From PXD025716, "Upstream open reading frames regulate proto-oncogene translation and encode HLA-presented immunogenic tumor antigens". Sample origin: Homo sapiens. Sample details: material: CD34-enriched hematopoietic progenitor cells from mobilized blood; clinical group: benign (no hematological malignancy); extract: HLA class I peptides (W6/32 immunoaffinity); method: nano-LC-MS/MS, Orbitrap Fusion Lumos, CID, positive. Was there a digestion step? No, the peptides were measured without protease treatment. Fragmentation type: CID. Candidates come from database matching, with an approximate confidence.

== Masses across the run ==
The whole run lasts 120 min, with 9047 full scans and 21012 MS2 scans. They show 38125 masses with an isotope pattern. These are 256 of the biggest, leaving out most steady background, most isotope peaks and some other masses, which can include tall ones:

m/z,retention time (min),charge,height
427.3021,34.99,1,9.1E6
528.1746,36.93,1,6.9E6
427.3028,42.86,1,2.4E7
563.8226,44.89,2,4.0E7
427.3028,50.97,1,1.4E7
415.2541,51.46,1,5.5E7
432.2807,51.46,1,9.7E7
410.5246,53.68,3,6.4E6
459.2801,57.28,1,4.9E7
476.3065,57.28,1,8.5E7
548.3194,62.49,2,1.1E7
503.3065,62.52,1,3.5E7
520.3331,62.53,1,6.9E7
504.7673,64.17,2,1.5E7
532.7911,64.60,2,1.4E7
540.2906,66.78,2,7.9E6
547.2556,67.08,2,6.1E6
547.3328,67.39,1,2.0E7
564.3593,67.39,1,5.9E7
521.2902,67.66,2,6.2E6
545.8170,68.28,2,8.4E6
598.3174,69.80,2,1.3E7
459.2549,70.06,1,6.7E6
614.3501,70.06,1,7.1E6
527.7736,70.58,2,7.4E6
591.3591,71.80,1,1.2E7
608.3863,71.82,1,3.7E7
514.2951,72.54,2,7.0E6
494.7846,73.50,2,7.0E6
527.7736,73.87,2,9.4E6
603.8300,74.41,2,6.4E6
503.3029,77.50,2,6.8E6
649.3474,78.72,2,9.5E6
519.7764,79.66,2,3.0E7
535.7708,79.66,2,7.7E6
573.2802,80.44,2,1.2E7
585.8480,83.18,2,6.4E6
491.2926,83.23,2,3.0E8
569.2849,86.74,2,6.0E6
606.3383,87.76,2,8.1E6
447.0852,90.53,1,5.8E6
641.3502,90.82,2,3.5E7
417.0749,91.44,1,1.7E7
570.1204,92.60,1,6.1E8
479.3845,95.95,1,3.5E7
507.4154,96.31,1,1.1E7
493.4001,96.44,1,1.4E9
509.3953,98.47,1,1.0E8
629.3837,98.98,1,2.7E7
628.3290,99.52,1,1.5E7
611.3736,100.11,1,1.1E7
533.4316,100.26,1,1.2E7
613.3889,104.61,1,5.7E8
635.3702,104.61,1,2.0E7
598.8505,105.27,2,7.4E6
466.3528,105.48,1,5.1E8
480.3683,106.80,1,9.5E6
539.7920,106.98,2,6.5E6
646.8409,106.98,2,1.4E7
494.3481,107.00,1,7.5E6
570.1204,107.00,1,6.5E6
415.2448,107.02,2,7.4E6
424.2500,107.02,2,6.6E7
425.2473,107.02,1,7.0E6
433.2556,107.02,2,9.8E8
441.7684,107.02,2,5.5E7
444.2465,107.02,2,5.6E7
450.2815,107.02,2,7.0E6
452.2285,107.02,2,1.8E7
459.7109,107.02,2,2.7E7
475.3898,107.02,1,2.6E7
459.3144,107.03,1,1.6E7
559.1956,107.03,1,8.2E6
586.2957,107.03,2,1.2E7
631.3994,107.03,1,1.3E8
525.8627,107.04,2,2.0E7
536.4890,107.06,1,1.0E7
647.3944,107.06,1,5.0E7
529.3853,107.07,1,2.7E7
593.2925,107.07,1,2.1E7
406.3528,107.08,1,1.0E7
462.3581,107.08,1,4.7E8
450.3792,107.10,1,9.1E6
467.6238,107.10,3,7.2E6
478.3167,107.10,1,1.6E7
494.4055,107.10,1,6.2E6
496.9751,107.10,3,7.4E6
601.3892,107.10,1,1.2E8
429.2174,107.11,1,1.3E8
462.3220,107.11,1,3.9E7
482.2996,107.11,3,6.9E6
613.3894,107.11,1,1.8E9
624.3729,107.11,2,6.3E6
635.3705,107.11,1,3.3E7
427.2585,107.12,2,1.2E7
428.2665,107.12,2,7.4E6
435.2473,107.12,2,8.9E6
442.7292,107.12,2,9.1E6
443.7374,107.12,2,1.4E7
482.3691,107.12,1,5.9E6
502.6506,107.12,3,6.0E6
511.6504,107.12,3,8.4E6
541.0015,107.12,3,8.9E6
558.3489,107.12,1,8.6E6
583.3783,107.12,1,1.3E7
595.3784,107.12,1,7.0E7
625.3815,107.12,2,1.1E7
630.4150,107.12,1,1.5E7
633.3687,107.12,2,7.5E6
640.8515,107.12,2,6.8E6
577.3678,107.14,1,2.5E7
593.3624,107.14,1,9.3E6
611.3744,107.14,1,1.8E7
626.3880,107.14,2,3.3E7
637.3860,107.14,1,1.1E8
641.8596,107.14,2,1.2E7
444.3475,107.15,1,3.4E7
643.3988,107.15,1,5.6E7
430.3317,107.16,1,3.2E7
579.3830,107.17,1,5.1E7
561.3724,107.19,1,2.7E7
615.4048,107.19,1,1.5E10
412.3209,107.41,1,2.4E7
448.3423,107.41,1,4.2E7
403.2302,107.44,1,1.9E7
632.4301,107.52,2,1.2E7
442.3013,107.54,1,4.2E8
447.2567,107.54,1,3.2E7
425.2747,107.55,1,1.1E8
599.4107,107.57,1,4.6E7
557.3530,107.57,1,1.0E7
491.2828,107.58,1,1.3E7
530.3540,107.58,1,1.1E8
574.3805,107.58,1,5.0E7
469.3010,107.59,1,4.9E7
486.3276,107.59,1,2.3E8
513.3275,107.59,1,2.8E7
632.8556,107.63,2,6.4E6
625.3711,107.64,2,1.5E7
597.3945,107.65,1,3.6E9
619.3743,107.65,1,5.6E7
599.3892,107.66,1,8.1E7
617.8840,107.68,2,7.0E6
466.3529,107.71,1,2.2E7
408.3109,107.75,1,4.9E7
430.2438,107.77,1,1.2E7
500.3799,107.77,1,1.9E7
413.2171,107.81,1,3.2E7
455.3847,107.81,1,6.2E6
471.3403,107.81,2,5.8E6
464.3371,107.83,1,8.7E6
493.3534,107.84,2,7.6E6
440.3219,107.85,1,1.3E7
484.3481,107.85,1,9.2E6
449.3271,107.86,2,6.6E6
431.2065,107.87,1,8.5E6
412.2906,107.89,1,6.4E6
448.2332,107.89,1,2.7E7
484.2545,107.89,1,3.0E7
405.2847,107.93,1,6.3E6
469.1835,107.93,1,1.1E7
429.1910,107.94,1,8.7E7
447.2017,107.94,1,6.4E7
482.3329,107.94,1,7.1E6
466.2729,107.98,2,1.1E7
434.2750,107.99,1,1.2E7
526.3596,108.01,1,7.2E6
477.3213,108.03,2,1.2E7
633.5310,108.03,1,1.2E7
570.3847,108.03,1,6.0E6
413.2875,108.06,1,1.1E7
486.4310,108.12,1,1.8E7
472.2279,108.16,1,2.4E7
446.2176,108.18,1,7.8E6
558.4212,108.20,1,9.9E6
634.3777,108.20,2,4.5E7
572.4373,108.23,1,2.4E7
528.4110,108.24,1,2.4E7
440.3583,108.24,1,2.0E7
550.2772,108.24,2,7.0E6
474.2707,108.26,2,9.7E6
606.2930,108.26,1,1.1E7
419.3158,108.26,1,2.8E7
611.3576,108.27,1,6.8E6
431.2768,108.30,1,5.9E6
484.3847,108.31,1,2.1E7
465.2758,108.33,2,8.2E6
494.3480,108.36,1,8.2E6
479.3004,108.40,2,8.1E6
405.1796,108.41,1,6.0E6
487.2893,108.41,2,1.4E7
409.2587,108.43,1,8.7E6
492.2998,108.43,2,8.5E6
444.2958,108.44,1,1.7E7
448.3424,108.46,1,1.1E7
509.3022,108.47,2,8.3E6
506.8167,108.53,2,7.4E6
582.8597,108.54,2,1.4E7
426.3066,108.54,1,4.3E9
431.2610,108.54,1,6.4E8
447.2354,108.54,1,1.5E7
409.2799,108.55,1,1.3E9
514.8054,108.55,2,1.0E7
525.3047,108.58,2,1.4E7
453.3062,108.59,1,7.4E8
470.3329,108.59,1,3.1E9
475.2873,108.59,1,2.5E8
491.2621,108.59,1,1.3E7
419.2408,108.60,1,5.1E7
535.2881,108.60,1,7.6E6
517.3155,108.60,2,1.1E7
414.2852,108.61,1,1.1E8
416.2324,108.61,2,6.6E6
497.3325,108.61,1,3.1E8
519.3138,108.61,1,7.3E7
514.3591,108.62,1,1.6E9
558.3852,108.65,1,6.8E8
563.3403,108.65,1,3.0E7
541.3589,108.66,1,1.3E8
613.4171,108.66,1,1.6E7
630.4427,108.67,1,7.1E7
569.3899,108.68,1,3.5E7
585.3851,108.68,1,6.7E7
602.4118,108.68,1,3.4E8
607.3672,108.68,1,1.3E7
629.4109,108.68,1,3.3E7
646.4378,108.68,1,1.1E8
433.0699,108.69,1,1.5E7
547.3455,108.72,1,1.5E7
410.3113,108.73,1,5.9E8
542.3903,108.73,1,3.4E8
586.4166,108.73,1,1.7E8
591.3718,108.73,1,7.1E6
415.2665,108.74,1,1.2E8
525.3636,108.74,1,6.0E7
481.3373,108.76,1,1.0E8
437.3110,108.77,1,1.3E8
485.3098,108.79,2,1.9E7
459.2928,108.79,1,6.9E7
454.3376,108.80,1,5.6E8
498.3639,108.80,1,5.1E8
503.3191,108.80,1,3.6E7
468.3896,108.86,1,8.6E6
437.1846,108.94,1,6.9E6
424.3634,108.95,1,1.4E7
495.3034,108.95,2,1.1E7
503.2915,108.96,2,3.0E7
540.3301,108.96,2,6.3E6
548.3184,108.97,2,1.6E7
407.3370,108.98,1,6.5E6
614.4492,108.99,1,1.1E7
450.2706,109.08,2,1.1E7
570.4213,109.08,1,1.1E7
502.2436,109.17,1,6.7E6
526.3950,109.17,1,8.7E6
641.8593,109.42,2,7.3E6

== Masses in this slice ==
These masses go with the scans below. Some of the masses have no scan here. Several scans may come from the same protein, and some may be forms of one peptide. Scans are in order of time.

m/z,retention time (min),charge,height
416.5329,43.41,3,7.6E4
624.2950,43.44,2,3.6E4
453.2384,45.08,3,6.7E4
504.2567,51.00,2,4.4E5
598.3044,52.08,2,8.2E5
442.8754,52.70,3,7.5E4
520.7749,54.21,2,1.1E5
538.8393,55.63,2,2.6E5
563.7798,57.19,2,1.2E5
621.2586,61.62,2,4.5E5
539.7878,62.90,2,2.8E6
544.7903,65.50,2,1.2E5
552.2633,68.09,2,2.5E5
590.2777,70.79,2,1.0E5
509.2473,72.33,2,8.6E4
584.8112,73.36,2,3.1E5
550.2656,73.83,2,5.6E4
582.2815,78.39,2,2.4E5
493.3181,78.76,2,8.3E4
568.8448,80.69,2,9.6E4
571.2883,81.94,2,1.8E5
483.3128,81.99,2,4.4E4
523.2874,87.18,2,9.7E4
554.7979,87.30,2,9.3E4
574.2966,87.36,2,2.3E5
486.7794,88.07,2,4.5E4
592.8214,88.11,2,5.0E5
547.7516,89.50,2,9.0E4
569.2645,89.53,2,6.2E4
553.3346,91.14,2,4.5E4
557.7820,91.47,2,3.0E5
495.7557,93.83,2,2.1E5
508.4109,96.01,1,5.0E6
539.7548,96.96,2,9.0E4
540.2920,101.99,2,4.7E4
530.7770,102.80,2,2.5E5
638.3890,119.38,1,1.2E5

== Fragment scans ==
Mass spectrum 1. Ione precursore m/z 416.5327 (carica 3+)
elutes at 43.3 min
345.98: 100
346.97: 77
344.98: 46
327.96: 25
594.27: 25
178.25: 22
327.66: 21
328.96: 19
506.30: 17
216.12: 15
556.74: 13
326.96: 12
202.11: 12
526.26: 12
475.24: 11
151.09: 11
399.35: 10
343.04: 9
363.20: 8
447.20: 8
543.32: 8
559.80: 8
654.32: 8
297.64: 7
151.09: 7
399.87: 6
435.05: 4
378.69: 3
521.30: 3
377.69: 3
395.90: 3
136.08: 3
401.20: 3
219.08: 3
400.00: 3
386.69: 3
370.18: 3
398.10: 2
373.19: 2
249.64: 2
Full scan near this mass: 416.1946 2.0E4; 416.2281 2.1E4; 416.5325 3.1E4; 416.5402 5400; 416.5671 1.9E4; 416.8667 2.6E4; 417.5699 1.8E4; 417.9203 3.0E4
Proposed peptide: KSFYQFQHY
Estimated probability: 99%
Protein: Exosome RNA helicase MTR4 (MTREX, P42285)
Assignments:
- 136.08: immonium Y
- 297.64: y4(2+)
- 327.66: b5(2+)
- 363.20: b3
- 401.20: b6(2+)
- 447.20: y3
- 526.26: b4
- 594.27: y4
- 654.32: b5

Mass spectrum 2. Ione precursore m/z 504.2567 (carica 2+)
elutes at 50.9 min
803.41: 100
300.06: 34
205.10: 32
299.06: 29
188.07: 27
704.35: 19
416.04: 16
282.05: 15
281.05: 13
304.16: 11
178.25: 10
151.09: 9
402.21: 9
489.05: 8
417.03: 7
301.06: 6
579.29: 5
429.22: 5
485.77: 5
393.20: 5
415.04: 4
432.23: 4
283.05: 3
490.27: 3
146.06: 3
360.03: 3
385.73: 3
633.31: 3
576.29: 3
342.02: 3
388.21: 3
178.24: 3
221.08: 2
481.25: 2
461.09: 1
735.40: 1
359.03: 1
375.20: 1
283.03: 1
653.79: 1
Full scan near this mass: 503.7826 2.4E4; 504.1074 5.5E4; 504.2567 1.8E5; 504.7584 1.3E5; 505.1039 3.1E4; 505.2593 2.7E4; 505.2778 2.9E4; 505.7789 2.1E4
Proposed peptide: GSQRFGAVW
Estimated probability: 99%
Protein: Neutral alpha-glucosidase AB (GANAB, Q14697)
Assignments:
- 205.10: y1
- 304.16: y2
- 375.20: y3
- 393.20: b8-H2O(2+)
- 402.21: b8(2+)
- 429.22: b4
- 432.23: y4
- 576.29: b5
- 579.29: y5
- 633.31: b6
- 704.35: b7
- 803.41: b8

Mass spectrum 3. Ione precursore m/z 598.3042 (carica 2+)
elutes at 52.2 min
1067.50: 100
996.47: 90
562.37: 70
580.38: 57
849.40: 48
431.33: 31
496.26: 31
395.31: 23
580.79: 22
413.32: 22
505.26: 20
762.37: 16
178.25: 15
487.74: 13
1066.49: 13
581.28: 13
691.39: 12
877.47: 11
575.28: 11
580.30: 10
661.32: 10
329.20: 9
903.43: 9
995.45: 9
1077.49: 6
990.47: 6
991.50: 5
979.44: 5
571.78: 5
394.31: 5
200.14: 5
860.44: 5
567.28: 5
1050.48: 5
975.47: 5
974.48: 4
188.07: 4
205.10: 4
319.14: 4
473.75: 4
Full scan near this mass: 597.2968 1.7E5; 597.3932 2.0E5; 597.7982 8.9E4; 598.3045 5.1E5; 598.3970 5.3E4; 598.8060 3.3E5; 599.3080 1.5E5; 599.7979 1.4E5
Proposed peptide: KAFSTRWNW
Estimated probability: 99%
Protein: Phosphatidylinositol 3-kinase catalytic subunit type 3 (PIK3C3, Q8NEB9)
Assignments:
- 200.14: b2
- 205.10: y1
- 319.14: y2
- 329.20: b3-H2O
- 487.74: b8-NH3(2+)
- 496.26: b8(2+)
- 661.32: y4
- 691.39: b6
- 762.37: y5
- 849.40: y6
- 860.44: b7-NH3
- 877.47: b7
- 974.48: b8-NH3
- 979.44: y7-NH3
- 991.50: b8
- 996.47: y7
- 1050.48: y8-NH3
- 1067.50: y8

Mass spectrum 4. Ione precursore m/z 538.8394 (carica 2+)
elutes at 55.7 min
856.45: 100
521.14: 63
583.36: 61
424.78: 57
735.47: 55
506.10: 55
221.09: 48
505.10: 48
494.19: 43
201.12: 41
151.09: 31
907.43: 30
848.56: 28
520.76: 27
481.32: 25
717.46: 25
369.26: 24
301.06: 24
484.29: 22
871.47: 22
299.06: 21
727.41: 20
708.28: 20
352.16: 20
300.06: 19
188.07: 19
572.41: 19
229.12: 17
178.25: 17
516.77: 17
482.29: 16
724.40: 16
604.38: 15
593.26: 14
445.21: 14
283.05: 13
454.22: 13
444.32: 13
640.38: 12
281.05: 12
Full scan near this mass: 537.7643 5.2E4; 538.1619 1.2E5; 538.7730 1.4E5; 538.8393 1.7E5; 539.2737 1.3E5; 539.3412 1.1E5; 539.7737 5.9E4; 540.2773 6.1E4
Proposed peptide: DIIYKKIAL
Estimated probability: 99%
Protein: Nipped-B-like protein (NIPBL, Q6KC79)
Assignments:
- 201.12: a2
- 229.12: b2
- 424.78: y7(2+)
- 444.32: y4
- 481.32: y8(2+)
- 572.41: y5
- 735.47: y6
- 848.56: y7

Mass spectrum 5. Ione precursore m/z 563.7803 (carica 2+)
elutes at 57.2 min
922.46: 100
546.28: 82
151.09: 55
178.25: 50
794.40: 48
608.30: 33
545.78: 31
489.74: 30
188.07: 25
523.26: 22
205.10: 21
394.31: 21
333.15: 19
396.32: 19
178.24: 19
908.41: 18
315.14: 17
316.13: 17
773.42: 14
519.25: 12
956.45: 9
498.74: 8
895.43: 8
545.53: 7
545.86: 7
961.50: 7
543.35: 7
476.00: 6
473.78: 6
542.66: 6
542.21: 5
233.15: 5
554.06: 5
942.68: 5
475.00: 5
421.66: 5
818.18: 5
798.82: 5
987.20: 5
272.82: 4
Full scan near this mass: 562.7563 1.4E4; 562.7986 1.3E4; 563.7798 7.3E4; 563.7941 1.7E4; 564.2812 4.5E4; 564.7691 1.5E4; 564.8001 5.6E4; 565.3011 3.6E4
Proposed peptide: KTSSGFSVQW
Estimated probability: 90%
Protein: Nipped-B-like protein (NIPBL, Q6KC79)
Assignments:
- 205.10: y1
- 315.14: y2-H2O
- 316.13: y2-NH3
- 333.15: y2
- 519.25: y4
- 608.30: b6
- 794.40: b8
- 922.46: b9

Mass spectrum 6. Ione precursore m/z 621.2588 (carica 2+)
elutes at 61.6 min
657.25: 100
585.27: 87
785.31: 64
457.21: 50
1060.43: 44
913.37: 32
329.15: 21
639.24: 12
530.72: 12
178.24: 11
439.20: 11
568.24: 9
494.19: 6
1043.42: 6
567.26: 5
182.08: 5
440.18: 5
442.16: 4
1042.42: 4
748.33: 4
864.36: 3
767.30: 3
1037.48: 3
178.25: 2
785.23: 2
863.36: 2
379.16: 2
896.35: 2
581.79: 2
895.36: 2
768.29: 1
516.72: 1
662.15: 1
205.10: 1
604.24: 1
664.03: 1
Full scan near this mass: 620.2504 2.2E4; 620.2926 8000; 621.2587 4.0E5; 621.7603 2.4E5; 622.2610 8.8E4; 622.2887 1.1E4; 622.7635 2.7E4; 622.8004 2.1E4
Proposed peptide: YSQDYQQFY
Estimated probability: 99%
Protein: RNA-binding protein 5 (RBM5, P52756)
Assignments:
- 182.08: y1
- 329.15: y2
- 379.16: b3
- 439.20: y3-H2O
- 440.18: y3-NH3
- 457.21: y3
- 494.19: b4
- 567.26: y4-H2O
- 568.24: y4-NH3
- 585.27: y4
- 639.24: b5-H2O
- 657.25: b5
- 748.33: y5
- 767.30: b6-H2O
- 768.29: b6-NH3
- 785.31: b6
- 863.36: y6
- 895.36: b7-H2O
- 896.35: b7-NH3
- 913.37: b7
- 1042.42: b8-H2O
- 1043.42: b8-NH3
- 1060.43: b8

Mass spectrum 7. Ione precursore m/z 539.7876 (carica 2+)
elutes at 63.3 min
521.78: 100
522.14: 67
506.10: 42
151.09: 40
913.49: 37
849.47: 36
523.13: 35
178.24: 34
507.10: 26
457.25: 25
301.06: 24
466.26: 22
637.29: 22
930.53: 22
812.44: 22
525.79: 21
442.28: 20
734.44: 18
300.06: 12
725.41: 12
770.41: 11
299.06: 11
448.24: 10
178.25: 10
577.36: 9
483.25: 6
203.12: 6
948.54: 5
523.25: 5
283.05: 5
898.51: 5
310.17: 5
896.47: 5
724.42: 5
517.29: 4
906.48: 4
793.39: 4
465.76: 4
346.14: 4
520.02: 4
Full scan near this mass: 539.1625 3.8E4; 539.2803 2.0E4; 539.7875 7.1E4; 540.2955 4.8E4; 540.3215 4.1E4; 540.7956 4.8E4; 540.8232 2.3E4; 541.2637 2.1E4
Proposed peptide: ATIRPWSTF
Estimated probability: 99%
Protein: Prenylated Rab acceptor protein 1 (RABAC1, Q9UI14)
Assignments:
- 442.28: b4
- 448.24: b8-H2O(2+)
- 457.25: b8(2+)
- 637.29: y5
- 725.41: b6
- 793.39: y6
- 812.44: b7
- 906.48: y7
- 913.49: b8
Further peaks fit a co-eluting peptide: MVDPLLTKY (2+, m/z 540.29): y2 310.17, b3 346.14, y6 734.44, b7 770.41, y7 849.47, b8 898.51, y8 948.54

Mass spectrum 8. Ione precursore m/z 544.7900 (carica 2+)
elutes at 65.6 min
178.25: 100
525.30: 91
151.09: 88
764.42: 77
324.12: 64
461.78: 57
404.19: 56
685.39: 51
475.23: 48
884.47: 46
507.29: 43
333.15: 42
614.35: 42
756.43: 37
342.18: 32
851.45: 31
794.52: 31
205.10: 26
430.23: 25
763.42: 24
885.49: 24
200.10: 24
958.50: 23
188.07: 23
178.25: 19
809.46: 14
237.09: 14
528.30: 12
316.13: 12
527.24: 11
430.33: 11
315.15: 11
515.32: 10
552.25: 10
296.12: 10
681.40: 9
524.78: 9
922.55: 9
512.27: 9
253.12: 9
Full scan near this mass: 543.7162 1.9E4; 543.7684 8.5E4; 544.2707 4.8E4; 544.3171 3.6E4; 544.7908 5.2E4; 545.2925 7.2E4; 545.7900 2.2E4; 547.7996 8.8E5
Proposed peptide: VASTAIAAAQW
Estimated probability: 99%
Protein: RNA-binding protein 5 (RBM5, P52756) (or a close relative)
Assignments:
- 205.10: y1
- 315.15: y2-H2O
- 316.13: y2-NH3
- 333.15: y2
- 342.18: internal-AAAQ
- 404.19: y3
- 430.23: b5
- 475.23: y4
- 525.30: b6-H2O
- 614.35: b7
- 685.39: b8
- 756.43: b9
- 884.47: b10

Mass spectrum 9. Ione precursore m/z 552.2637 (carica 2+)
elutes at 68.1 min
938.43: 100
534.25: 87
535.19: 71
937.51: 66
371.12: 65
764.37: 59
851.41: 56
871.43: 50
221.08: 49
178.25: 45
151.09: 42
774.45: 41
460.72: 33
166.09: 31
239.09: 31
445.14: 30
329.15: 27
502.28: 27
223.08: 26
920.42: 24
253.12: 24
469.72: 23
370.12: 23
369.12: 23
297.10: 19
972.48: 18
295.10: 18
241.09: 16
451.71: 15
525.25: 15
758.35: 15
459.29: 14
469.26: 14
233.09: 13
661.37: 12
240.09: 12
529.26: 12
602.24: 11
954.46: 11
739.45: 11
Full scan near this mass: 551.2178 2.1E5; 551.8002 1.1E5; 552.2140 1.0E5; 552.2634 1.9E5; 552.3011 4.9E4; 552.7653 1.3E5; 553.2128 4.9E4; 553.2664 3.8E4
Proposed peptide: MTIRFDSSF
Estimated probability: 99%
Protein: Zinc finger protein 22 (ZNF22, P17026)
Assignments:
- 166.09: y1
- 233.09: b2
- 253.12: y2
- 460.72: b8-H2O(2+)
- 469.72: b8(2+)
- 502.28: b4
- 602.24: y5
- 758.35: y6
- 764.37: b6
- 851.41: b7
- 871.43: y7
- 920.42: b8-H2O
- 938.43: b8
- 954.46: y8-H2O
- 972.48: y8

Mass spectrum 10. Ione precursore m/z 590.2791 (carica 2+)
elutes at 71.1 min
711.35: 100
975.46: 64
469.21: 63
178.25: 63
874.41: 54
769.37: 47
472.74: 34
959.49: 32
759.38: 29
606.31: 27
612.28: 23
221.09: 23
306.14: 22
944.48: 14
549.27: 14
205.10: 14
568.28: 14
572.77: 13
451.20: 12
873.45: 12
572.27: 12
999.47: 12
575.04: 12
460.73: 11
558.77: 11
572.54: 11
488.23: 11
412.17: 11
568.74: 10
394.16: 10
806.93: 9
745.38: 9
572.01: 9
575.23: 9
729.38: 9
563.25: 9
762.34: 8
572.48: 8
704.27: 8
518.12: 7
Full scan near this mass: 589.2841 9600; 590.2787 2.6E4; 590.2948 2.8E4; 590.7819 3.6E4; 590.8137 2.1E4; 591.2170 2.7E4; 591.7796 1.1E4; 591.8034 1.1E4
Proposed peptide: HLM(ox)DVVYTW
Estimated probability: 99%
Protein: Exosome RNA helicase MTR4 (MTREX, P42285)
Assignments:
- 205.10: y1
- 306.14: y2
- 451.20: y3-H2O
- 469.21: y3
- 488.23: b8(2+)
- 568.28: y4
- 612.28: b5
- 711.35: b6
- 874.41: b7
- 975.46: b8
Further peaks fit a co-eluting peptide: YTLVEYETY (2+, m/z 590.77): y3 412.17, y4 575.23, b5 606.31, b6 769.37

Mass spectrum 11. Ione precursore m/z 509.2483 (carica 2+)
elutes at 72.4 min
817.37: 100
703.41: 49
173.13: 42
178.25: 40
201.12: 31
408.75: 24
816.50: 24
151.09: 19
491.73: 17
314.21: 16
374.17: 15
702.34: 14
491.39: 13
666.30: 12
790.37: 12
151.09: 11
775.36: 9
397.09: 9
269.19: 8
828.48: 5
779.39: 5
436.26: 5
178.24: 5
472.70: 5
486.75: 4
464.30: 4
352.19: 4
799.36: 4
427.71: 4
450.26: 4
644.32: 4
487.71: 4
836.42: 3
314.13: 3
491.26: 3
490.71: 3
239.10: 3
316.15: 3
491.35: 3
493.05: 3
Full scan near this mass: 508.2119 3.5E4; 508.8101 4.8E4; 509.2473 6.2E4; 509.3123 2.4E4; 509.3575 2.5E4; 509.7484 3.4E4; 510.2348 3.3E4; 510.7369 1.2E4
Proposed peptide: VTQSYSIGY
Estimated probability: 90%
Other possibilities: YSNLTSLGY (prob. 10%)
Another sequence also explains some of the peaks.
Protein: DNA damage-induced apoptosis suppressor protein (DDIAS, Q8IXT1)
Assignments under the best match:
- 173.13: a2
- 201.12: b2
- 239.10: y2
- 352.19: y3
- 666.30: b6
- 779.39: b7
- 799.36: y7-H2O
- 817.37: y7
- 836.42: b8

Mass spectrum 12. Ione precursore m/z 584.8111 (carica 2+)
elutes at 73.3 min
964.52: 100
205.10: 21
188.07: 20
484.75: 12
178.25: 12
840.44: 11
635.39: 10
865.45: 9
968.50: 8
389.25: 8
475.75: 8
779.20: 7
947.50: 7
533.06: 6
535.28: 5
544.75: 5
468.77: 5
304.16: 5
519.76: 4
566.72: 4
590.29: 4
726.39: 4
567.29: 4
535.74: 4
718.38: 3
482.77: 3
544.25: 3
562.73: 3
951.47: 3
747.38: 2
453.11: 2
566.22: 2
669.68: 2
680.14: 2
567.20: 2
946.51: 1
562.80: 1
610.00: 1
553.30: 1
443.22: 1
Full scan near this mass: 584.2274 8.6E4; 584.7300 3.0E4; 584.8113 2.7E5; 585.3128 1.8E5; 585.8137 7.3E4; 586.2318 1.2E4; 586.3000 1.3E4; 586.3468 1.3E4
Proposed peptide: VTQNFKFVW
Estimated probability: 99%
Protein: Nipped-B-like protein (NIPBL, Q6KC79)
Assignments:
- 205.10: y1
- 304.16: y2
- 443.22: b4
- 482.77: b8(2+)
- 484.75: y7(2+)
- 535.28: y8(2+)
- 590.29: b5
- 718.38: b6
- 726.39: y5
- 840.44: y6
- 865.45: b7
- 946.51: b8-H2O
- 947.50: b8-NH3
- 951.47: y7-NH3
- 964.52: b8
- 968.50: y7

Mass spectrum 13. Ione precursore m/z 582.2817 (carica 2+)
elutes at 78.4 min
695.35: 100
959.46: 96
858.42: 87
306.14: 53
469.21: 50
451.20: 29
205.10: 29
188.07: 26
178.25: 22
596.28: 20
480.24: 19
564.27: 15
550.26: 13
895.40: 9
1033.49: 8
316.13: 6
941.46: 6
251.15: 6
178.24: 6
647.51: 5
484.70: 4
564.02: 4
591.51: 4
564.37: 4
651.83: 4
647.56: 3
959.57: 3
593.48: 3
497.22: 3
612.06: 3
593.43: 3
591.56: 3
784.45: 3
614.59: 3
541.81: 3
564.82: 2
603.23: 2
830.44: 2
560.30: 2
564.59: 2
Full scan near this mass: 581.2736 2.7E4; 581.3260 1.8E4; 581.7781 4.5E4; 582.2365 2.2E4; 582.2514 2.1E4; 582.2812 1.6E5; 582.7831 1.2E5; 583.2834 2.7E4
Against scan 10, the neutral mass is about 15.99 Da lighter. The peaks in common include scan 10's y1, y2 and y3. Shifted by that mass, divided by the ion's charge: scan 10's b5 to 596.28, b6 to 695.35, b7 to 858.42, b8 to 959.46, b8(2+) to 480.24.
Proposed peptide: HLMDVVYTW
Estimated probability: 99%
Protein: Exosome RNA helicase MTR4 (MTREX, P42285)
Assignments:
- 205.10: y1
- 251.15: b2
- 306.14: y2
- 451.20: y3-H2O
- 469.21: y3
- 480.24: b8(2+)
- 497.22: b4
- 550.26: y4-H2O
- 596.28: b5
- 695.35: b6
- 858.42: b7
- 895.40: y7-H2O
- 941.46: b8-H2O
- 959.46: b8

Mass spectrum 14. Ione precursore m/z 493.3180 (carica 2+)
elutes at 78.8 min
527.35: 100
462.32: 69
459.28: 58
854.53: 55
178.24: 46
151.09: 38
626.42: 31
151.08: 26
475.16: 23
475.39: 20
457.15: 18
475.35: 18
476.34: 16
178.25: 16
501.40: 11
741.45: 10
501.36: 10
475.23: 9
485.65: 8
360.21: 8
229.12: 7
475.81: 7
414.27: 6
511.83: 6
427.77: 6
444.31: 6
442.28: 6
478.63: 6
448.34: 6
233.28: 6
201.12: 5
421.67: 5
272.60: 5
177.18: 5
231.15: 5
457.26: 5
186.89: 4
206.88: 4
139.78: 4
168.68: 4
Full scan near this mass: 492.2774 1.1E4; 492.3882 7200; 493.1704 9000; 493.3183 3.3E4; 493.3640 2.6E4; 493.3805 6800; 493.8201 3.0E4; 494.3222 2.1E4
Proposed peptide: KTIAIVDLI
Estimated probability: 99%
Protein: Intraflagellar transport protein 172 homolog (IFT172, Q9UG01)
Assignments:
- 360.21: y3
- 414.27: b4
- 427.77: b8(2+)
- 459.28: y4
- 527.35: b5
- 626.42: b6
- 741.45: b7
- 854.53: b8

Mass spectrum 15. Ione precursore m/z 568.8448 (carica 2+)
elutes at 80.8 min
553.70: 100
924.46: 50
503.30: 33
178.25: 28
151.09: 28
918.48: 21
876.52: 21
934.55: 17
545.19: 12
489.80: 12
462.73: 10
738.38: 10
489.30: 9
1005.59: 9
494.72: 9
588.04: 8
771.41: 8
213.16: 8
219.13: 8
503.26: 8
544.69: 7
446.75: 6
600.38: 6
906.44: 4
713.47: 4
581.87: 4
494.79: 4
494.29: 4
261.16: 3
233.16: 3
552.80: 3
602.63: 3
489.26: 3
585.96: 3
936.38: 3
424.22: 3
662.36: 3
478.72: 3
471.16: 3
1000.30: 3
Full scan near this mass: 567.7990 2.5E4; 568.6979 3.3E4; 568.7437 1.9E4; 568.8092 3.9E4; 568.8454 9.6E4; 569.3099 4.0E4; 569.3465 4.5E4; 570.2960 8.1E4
Proposed peptide: FLYIRQLAI
Estimated probability: 99%
Protein: Nucleolar complex protein 2 homolog (NOC2L, Q9Y3T9)
Assignments:
- 233.16: a2
- 261.16: b2
- 424.22: b3
- 494.29: b8-H2O(2+)
- 494.79: b8-NH3(2+)
- 503.30: b8(2+)
- 600.38: y5
- 713.47: y6
- 876.52: y7
- 934.55: b7
- 1005.59: b8
Further peaks fit a co-eluting peptide: VLWDRTFSL (2+, m/z 568.81): b2 213.16, y2 219.13, y6 738.38, b6 771.41, b7 918.48, y7 924.46

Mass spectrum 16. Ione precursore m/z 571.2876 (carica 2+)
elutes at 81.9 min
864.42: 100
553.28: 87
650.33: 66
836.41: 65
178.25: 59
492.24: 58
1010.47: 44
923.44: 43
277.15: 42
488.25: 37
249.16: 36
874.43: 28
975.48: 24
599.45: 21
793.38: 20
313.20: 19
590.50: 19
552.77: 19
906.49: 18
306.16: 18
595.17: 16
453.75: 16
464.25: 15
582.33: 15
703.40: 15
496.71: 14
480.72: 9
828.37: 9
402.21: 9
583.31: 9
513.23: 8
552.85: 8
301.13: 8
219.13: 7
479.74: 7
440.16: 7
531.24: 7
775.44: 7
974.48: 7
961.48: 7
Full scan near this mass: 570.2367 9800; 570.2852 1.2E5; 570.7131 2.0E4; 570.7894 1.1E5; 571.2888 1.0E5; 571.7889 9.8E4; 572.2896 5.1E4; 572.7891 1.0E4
Proposed peptide: KSFTWWSSL
Estimated probability: 98%
Protein: Zinc finger protein 775 (ZNF775, Q96BV0)
Assignments:
- 219.13: y2
- 306.16: y3
- 464.25: b4
- 492.24: y4
- 650.33: b5
- 836.41: b6
- 923.44: b7
- 1010.47: b8

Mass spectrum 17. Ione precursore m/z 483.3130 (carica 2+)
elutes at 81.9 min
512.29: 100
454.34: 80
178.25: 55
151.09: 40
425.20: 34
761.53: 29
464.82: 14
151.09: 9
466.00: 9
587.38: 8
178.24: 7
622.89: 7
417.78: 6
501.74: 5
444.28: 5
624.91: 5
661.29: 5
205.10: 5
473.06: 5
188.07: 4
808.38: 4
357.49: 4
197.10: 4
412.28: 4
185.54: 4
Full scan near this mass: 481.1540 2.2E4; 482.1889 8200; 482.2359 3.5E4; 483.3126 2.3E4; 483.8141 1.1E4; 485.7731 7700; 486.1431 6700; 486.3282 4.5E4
Proposed peptide: KVLLPPLW
Estimated probability: 60%
Protein: WD repeat- and FYVE domain-containing protein 4 (WDFY4, Q6ZS81), if the peptide is right
Assignments:
- 205.10: y1
- 454.34: b4
- 512.29: y4
- 761.53: b7

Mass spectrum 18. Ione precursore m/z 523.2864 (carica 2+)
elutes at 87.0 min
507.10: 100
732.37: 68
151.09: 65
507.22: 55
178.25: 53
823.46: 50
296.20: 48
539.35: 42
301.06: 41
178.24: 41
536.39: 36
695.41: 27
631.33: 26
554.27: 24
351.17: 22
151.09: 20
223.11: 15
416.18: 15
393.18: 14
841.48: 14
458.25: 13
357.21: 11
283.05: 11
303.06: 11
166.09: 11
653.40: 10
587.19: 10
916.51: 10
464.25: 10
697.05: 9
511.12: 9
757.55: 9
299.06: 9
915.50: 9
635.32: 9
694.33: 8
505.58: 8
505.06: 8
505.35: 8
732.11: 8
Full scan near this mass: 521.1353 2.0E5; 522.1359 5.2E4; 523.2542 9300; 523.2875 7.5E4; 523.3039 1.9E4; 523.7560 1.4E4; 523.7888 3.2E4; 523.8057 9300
Proposed peptide: ISLPNGLQGF
Estimated probability: 99%
Protein: Protein RRP5 homolog (PDCD11, Q14690)
Assignments:
- 166.09: y1
- 223.11: y2
- 296.20: b3-H2O
- 351.17: y3
- 464.25: y4
- 635.32: y6
- 695.41: b7
- 732.37: y7
- 823.46: b8

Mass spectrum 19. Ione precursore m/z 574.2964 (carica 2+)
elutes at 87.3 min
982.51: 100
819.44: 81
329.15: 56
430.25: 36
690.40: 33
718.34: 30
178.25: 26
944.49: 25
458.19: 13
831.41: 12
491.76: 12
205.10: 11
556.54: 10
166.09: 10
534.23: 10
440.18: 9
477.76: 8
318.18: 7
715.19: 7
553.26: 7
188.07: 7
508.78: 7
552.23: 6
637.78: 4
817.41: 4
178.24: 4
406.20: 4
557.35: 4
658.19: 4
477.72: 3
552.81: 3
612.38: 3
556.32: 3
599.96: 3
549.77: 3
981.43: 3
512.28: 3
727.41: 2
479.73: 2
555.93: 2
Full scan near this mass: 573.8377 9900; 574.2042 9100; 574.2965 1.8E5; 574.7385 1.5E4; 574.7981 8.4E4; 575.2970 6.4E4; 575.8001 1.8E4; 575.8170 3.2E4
Proposed peptide: KAMVFLEYF
Estimated probability: 99%
Protein: Fatty acyl-CoA reductase 1 (FAR1, Q8WVX9)
Assignments:
- 166.09: y1
- 329.15: y2
- 406.20: internal-LEY
- 430.25: b4
- 440.18: y3-H2O
- 458.19: y3
- 491.76: b8(2+)
- 553.26: y4-H2O
- 690.40: b6
- 718.34: y5
- 817.41: y6
- 819.44: b7
- 982.51: b8

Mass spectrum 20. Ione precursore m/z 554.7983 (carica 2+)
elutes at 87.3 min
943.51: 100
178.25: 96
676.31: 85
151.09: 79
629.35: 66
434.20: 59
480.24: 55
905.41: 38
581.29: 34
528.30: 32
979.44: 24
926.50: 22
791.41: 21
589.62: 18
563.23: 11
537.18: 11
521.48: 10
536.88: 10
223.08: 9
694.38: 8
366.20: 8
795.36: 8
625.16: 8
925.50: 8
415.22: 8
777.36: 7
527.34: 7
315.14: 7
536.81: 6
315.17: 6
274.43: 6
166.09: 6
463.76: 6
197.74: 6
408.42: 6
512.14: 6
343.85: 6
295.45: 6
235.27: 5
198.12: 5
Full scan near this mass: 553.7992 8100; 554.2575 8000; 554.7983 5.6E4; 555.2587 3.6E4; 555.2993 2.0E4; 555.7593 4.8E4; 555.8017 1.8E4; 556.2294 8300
Proposed peptide: VSVELTNSLF
Estimated probability: 99%
Protein: Junction plakoglobin (JUP, P14923)
Assignments:
- 166.09: y1
- 315.17: internal-NSL
- 366.20: y3
- 415.22: b4
- 480.24: y4
- 528.30: b5
- 581.29: y5
- 629.35: b6
- 694.38: y6
- 925.50: b9-H2O
- 943.51: b9

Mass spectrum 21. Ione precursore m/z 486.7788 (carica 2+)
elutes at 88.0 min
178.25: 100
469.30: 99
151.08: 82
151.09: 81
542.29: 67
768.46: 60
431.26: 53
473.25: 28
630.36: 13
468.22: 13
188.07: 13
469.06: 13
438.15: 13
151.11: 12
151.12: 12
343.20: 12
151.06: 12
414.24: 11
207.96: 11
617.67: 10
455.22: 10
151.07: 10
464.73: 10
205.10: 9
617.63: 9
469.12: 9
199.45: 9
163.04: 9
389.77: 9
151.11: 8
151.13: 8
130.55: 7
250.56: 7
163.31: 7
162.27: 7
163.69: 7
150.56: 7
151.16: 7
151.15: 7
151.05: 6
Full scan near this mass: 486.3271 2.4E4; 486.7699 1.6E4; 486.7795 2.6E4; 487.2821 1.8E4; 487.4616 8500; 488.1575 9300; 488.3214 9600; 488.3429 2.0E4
Proposed peptide: ATAVAQLLW
Estimated probability: 98%
Protein: Valine--tRNA ligase (VARS1, P26640)
Assignments:
- 205.10: y1
- 343.20: b4
- 414.24: b5
- 431.26: y3
- 542.29: b6
- 630.36: y5
- 768.46: b8

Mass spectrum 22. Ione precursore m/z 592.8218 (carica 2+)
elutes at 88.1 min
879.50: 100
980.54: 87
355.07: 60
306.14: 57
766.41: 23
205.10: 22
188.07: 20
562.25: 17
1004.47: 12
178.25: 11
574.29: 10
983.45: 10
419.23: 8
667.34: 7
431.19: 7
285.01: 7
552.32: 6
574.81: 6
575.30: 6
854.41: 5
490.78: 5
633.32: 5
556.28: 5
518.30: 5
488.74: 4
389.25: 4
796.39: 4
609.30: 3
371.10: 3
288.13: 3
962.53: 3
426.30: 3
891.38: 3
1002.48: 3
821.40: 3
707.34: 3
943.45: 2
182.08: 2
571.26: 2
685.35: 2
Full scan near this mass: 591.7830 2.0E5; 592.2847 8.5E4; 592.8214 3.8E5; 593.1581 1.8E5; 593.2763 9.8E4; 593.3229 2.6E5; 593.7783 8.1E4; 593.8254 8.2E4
Proposed peptide: KLFYDVITW
Estimated probability: 99%
Protein: Membrane-bound glycerophospholipid O-acyltransferase 2 (MBOAT2, Q6ZWT7)
Assignments:
- 205.10: y1
- 288.13: y2-H2O
- 306.14: y2
- 389.25: b3
- 419.23: y3
- 490.78: b8(2+)
- 518.30: y4
- 552.32: b4
- 633.32: y5
- 667.34: b5
- 766.41: b6
- 796.39: y6
- 879.50: b7
- 943.45: y7
- 962.53: b8-H2O
- 980.54: b8

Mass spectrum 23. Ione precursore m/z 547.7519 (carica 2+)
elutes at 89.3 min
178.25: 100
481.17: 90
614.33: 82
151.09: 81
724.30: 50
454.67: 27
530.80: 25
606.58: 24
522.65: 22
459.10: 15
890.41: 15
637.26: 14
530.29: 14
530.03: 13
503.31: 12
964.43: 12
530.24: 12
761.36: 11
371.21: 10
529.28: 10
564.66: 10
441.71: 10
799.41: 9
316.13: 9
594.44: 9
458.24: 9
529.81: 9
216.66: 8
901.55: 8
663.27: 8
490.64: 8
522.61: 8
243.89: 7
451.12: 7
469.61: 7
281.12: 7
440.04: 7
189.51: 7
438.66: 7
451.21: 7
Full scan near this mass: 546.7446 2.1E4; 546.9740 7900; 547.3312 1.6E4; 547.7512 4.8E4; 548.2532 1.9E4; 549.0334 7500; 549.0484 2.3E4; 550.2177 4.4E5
Proposed peptide: LAWSGVM(ox)EW
Estimated probability: 99%
Protein: Prostate tumor-overexpressed gene 1 protein (PTOV1, Q86YD1)
Assignments:
- 316.13: y2-H2O
- 371.21: b3
- 458.24: b4
- 481.17: y3
- 614.33: b6
- 637.26: y5
- 724.30: y6
- 761.36: b7
- 890.41: b8

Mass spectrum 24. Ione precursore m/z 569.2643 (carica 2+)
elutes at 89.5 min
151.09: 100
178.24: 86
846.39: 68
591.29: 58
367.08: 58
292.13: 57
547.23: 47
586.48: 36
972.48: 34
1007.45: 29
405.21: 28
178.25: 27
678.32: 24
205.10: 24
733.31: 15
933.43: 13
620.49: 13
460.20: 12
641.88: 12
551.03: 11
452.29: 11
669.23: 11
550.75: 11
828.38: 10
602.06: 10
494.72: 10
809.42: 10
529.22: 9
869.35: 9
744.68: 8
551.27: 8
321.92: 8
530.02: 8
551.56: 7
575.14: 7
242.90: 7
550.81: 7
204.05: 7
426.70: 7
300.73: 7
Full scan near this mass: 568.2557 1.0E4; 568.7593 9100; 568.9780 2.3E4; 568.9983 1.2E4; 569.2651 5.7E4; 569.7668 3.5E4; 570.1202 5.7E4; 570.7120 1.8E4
Proposed peptide: ASVDSSWISW
Estimated probability: 99%
Protein: Charged multivesicular body protein 7 (CHMP7, Q8WUX9)
Assignments:
- 205.10: y1
- 292.13: y2
- 405.21: y3
- 460.20: b5
- 529.22: b6-H2O
- 547.23: b6
- 591.29: y4
- 678.32: y5
- 733.31: b7
- 828.38: b8-H2O
- 846.39: b8
- 933.43: b9

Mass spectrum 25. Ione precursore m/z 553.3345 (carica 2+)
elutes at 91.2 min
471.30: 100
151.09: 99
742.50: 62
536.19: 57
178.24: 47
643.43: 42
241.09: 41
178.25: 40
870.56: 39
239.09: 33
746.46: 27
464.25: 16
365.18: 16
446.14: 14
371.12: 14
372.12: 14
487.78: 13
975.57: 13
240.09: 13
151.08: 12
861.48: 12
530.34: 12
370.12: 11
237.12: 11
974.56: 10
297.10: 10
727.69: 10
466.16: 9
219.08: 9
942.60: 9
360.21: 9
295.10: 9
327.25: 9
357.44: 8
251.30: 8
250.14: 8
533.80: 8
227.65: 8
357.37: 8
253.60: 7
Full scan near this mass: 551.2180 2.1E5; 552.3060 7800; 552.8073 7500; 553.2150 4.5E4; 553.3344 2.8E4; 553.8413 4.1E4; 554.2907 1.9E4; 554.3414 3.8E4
Proposed peptide: YSLRIIDLI
Estimated probability: 98%
Protein: Kinetochore-associated protein 1 (KNTC1, P50748)
Assignments:
- 360.21: y3
- 487.78: b8(2+)
- 742.50: y6
- 746.46: b6
- 861.48: b7
- 942.60: y8
- 974.56: b8
Further peaks fit a co-eluting peptide: RLFLLVQAF (2+, m/z 553.84): y2 237.12, y3 365.18, y4 464.25, b5 643.43, b7 870.56

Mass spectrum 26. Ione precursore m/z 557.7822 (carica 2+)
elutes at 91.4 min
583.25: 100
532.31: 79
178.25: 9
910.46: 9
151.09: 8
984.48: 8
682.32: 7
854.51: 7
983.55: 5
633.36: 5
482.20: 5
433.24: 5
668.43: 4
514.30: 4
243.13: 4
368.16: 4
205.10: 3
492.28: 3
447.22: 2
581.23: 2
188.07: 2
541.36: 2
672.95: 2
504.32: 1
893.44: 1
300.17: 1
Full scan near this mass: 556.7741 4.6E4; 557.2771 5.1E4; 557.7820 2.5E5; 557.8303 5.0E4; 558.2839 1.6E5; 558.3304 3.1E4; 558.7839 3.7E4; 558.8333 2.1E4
Proposed peptide: ATFIVTNYW
Estimated probability: 99%
Protein: NmrA-like family domain-containing protein 1 (NMRAL1, Q9HBL8)
Assignments:
- 205.10: y1
- 368.16: y2
- 433.24: b4
- 482.20: y3
- 504.32: a5
- 514.30: b5-H2O
- 532.31: b5
- 583.25: y4
- 633.36: b6
- 682.32: y5
- 893.44: b8-NH3
- 910.46: b8

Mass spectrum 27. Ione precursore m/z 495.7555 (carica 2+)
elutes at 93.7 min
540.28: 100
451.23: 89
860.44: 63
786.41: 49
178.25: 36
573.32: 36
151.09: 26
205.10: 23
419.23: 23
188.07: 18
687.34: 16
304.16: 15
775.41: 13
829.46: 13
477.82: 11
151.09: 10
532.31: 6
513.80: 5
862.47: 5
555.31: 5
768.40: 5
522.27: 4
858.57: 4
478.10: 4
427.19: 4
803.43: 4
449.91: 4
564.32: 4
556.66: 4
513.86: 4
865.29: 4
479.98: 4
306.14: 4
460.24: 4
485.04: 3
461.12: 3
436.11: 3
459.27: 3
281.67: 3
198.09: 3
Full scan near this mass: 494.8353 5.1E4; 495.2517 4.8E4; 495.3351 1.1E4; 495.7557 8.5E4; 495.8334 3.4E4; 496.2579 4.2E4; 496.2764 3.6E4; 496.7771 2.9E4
Proposed peptide: GSAPNLFVW
Estimated probability: 99%
Protein: Neutral alpha-glucosidase AB (GANAB, Q14697)
Assignments:
- 198.09: b3-H2O
- 205.10: y1
- 304.16: y2
- 427.19: b5
- 451.23: y3
- 522.27: b6-H2O
- 540.28: b6
- 564.32: y4
- 687.34: b7
- 768.40: b8-H2O
- 775.41: y6
- 786.41: b8

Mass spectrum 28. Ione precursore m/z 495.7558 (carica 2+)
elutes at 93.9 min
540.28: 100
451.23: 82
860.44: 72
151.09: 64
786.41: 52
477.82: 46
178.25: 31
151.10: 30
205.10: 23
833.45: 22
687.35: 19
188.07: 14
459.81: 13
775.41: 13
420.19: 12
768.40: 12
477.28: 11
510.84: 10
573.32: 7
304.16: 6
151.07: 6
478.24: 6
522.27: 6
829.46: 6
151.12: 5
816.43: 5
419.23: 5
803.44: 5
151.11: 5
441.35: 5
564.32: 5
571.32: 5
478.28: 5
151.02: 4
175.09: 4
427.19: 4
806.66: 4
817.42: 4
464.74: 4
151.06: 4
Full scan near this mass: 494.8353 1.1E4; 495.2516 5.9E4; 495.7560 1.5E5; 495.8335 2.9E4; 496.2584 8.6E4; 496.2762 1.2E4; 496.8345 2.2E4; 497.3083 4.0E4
The same precursor as scan 27 and at about the same time. Recurring here: that scan's b6, b7, b8, y1, y2, y3, y4 and y6.
Proposed peptide: GSAPNLFVW
Estimated probability: 99%
Protein: Neutral alpha-glucosidase AB (GANAB, Q14697)
Assignments:
- 205.10: y1
- 304.16: y2
- 427.19: b5
- 451.23: y3
- 522.27: b6-H2O
- 540.28: b6
- 564.32: y4
- 571.32: internal-PNLFV
- 687.35: b7
- 768.40: b8-H2O
- 775.41: y6
- 786.41: b8

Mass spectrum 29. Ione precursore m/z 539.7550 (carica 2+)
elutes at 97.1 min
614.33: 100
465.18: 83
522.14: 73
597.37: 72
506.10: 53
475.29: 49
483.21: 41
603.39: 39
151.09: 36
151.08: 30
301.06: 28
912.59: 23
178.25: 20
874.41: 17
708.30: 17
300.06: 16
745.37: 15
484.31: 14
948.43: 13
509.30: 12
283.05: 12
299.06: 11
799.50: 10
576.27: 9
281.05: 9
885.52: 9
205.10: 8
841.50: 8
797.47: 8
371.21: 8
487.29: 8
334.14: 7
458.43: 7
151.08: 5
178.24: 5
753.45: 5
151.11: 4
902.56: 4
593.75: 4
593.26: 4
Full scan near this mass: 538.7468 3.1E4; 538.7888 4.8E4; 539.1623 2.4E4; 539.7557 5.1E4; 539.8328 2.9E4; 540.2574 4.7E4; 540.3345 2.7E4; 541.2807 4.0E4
Against scan 23, this peptide measures about 15.99 Da lighter. Recurring here: that scan's b3 and b6. Shifted by that mass: that scan's b7 to 745.37, b8 to 874.41, y3 to 465.18, y6 to 708.30.
Proposed peptide: LAWSGVMEW
Estimated probability: 99%
Protein: Prostate tumor-overexpressed gene 1 protein (PTOV1, Q86YD1)
Assignments:
- 205.10: y1
- 334.14: y2
- 371.21: b3
- 465.18: y3
- 614.33: b6
- 708.30: y6
- 745.37: b7
- 874.41: b8
Further peaks fit a co-eluting peptide: KTFLIPVLF (2+, m/z 539.34): y4 475.29, b5 603.39, b7 799.50, b8 912.59

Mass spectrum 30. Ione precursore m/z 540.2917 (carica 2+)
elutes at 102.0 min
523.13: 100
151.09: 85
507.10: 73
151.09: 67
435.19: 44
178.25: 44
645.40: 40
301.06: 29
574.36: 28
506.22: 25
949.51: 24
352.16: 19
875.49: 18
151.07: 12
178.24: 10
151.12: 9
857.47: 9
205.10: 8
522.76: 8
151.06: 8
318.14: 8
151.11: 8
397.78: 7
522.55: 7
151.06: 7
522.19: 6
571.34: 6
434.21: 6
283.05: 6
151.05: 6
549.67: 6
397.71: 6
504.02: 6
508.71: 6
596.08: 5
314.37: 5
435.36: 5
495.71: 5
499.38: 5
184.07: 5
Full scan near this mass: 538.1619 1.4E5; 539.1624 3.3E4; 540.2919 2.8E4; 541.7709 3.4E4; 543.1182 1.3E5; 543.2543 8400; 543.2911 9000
Proposed peptide: IIFSLATEW
Estimated probability: 90%
Protein: WD repeat and FYVE domain-containing protein 1 (WDFY1, Q8IWB7)
Assignments:
- 205.10: y1
- 435.19: y3
- 506.22: y4
- 574.36: b5
- 645.40: b6
- 857.47: b8-H2O
- 875.49: b8

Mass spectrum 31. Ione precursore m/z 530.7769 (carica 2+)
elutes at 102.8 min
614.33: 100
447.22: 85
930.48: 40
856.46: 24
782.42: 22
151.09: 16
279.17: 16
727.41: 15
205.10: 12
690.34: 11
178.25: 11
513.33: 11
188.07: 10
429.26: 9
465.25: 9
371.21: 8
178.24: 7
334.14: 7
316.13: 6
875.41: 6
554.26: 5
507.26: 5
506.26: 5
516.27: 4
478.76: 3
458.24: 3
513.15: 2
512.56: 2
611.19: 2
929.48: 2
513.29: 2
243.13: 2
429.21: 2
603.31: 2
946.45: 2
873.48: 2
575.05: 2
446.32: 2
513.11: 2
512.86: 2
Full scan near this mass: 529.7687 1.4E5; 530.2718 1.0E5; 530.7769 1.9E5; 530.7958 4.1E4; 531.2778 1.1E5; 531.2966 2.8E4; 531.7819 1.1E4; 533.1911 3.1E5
Proposed peptide: LAWSGVLEW
Estimated probability: 99%
Protein: Prostate tumor-overexpressed gene 1 protein (PTOV1, Q86YD1) (or a close relative)
Assignments:
- 205.10: y1
- 243.13: internal-LE
- 316.13: y2-H2O
- 334.14: y2
- 371.21: b3
- 429.21: y3-H2O
- 447.22: y3
- 458.24: b4
- 603.31: y5
- 614.33: b6
- 690.34: y6
- 727.41: b7
- 856.46: b8

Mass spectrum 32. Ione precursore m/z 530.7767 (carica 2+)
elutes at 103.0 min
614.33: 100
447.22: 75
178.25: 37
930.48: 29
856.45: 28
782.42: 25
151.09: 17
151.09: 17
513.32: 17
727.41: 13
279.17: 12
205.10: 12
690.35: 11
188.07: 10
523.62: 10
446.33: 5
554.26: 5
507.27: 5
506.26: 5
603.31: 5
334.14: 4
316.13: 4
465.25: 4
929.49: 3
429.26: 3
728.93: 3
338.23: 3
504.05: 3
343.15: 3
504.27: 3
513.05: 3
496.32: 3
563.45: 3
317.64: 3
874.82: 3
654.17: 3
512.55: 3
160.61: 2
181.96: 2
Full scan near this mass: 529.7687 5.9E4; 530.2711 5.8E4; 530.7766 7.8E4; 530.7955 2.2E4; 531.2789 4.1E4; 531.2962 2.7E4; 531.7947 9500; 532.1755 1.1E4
The same precursor as scan 31 and at about the same time. Shared peaks include scan 31's b6, b7, b8, y1, y2, y3, y5 and y6.
Proposed peptide: LAWSGVLEW
Estimated probability: 99%
Protein: Prostate tumor-overexpressed gene 1 protein (PTOV1, Q86YD1) (or a close relative)
Assignments:
- 205.10: y1
- 316.13: y2-H2O
- 334.14: y2
- 447.22: y3
- 603.31: y5
- 614.33: b6
- 690.35: y6
- 727.41: b7
- 856.45: b8

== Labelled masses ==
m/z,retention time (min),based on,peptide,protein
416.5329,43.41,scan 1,KSFYQFQHY,MTREX
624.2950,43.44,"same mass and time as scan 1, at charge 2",KSFYQFQHY,MTREX
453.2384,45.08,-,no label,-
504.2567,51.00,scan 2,GSQRFGAVW,GANAB
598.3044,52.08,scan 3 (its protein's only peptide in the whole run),KAFSTRWNW,PIK3C3 (rests on one peptide)
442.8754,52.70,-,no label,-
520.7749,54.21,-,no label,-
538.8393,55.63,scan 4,DIIYKKIAL,NIPBL
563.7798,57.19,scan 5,KTSSGFSVQW,NIPBL
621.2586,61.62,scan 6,YSQDYQQFY,RBM5
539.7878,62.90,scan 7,ATIRPWSTF,RABAC1
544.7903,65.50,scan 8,VASTAIAAAQW,RBM5 (or a close relative)
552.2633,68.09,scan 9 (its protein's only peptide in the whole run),MTIRFDSSF,ZNF22 (rests on one peptide)
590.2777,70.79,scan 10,HLM(ox)DVVYTW,MTREX
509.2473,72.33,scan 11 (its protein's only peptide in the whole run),VTQSYSIGY,DDIAS (rests on one peptide)
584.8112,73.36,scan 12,VTQNFKFVW,NIPBL
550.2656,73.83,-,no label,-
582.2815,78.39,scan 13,HLMDVVYTW,MTREX
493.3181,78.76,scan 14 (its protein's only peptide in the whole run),KTIAIVDLI,IFT172 (rests on one peptide)
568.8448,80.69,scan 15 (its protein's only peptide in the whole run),FLYIRQLAI,NOC2L (rests on one peptide)
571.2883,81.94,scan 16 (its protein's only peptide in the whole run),KSFTWWSSL,ZNF775 (rests on one peptide)
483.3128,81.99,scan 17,KVLLPPLW (uncertain),"WDFY4, if the peptide is right"
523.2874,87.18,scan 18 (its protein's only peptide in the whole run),ISLPNGLQGF,PDCD11 (rests on one peptide)
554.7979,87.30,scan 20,VSVELTNSLF,JUP
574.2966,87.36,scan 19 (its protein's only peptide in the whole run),KAMVFLEYF,FAR1 (rests on one peptide)
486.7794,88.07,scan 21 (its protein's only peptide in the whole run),ATAVAQLLW,VARS1 (rests on one peptide)
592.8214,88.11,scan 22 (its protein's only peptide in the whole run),KLFYDVITW,MBOAT2 (rests on one peptide)
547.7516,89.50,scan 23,LAWSGVM(ox)EW,PTOV1
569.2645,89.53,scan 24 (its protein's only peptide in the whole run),ASVDSSWISW,CHMP7 (rests on one peptide)
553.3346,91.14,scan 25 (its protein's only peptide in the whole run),YSLRIIDLI,KNTC1 (rests on one peptide)
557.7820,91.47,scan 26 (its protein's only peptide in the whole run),ATFIVTNYW,NMRAL1 (rests on one peptide)
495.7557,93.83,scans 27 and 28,GSAPNLFVW,GANAB
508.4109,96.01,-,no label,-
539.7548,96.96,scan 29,LAWSGVMEW,PTOV1
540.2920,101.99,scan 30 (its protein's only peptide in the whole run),IIFSLATEW,WDFY1 (rests on one peptide)
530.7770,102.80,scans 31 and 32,LAWSGVLEW,PTOV1 (or a close relative)
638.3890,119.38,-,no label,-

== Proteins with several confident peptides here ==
- Scans 1, 10 and 13: 2 peptides of Exosome RNA helicase MTR4 (MTREX, P42285). These scans cover residues 587-595 and 965-973 of its 1042 residues.
- Scans 2, 27 and 28: 2 peptides of Neutral alpha-glucosidase AB (GANAB, Q14697). These scans cover residues 532-540 and 607-615 of its 944 residues.
- Scans 4, 5 and 12: 3 peptides of Nipped-B-like protein (NIPBL, Q6KC79). These scans cover residues 2099-2107, 2730-2739 and 2770-2778 of its 2804 residues.
- Scans 6 and 8: 2 peptides of RNA-binding protein 5 (RBM5, P52756). These scans cover residues 333-343 and 374-382 of its 815 residues. 1 of the peptides could also come from a close relative.
- Scans 23, 29, 31 and 32: 2 peptides of Prostate tumor-overexpressed gene 1 protein (PTOV1, Q86YD1). These scans cover residues 93-101 and 258-266 of its 416 residues. 1 of the peptides could also come from a close relative.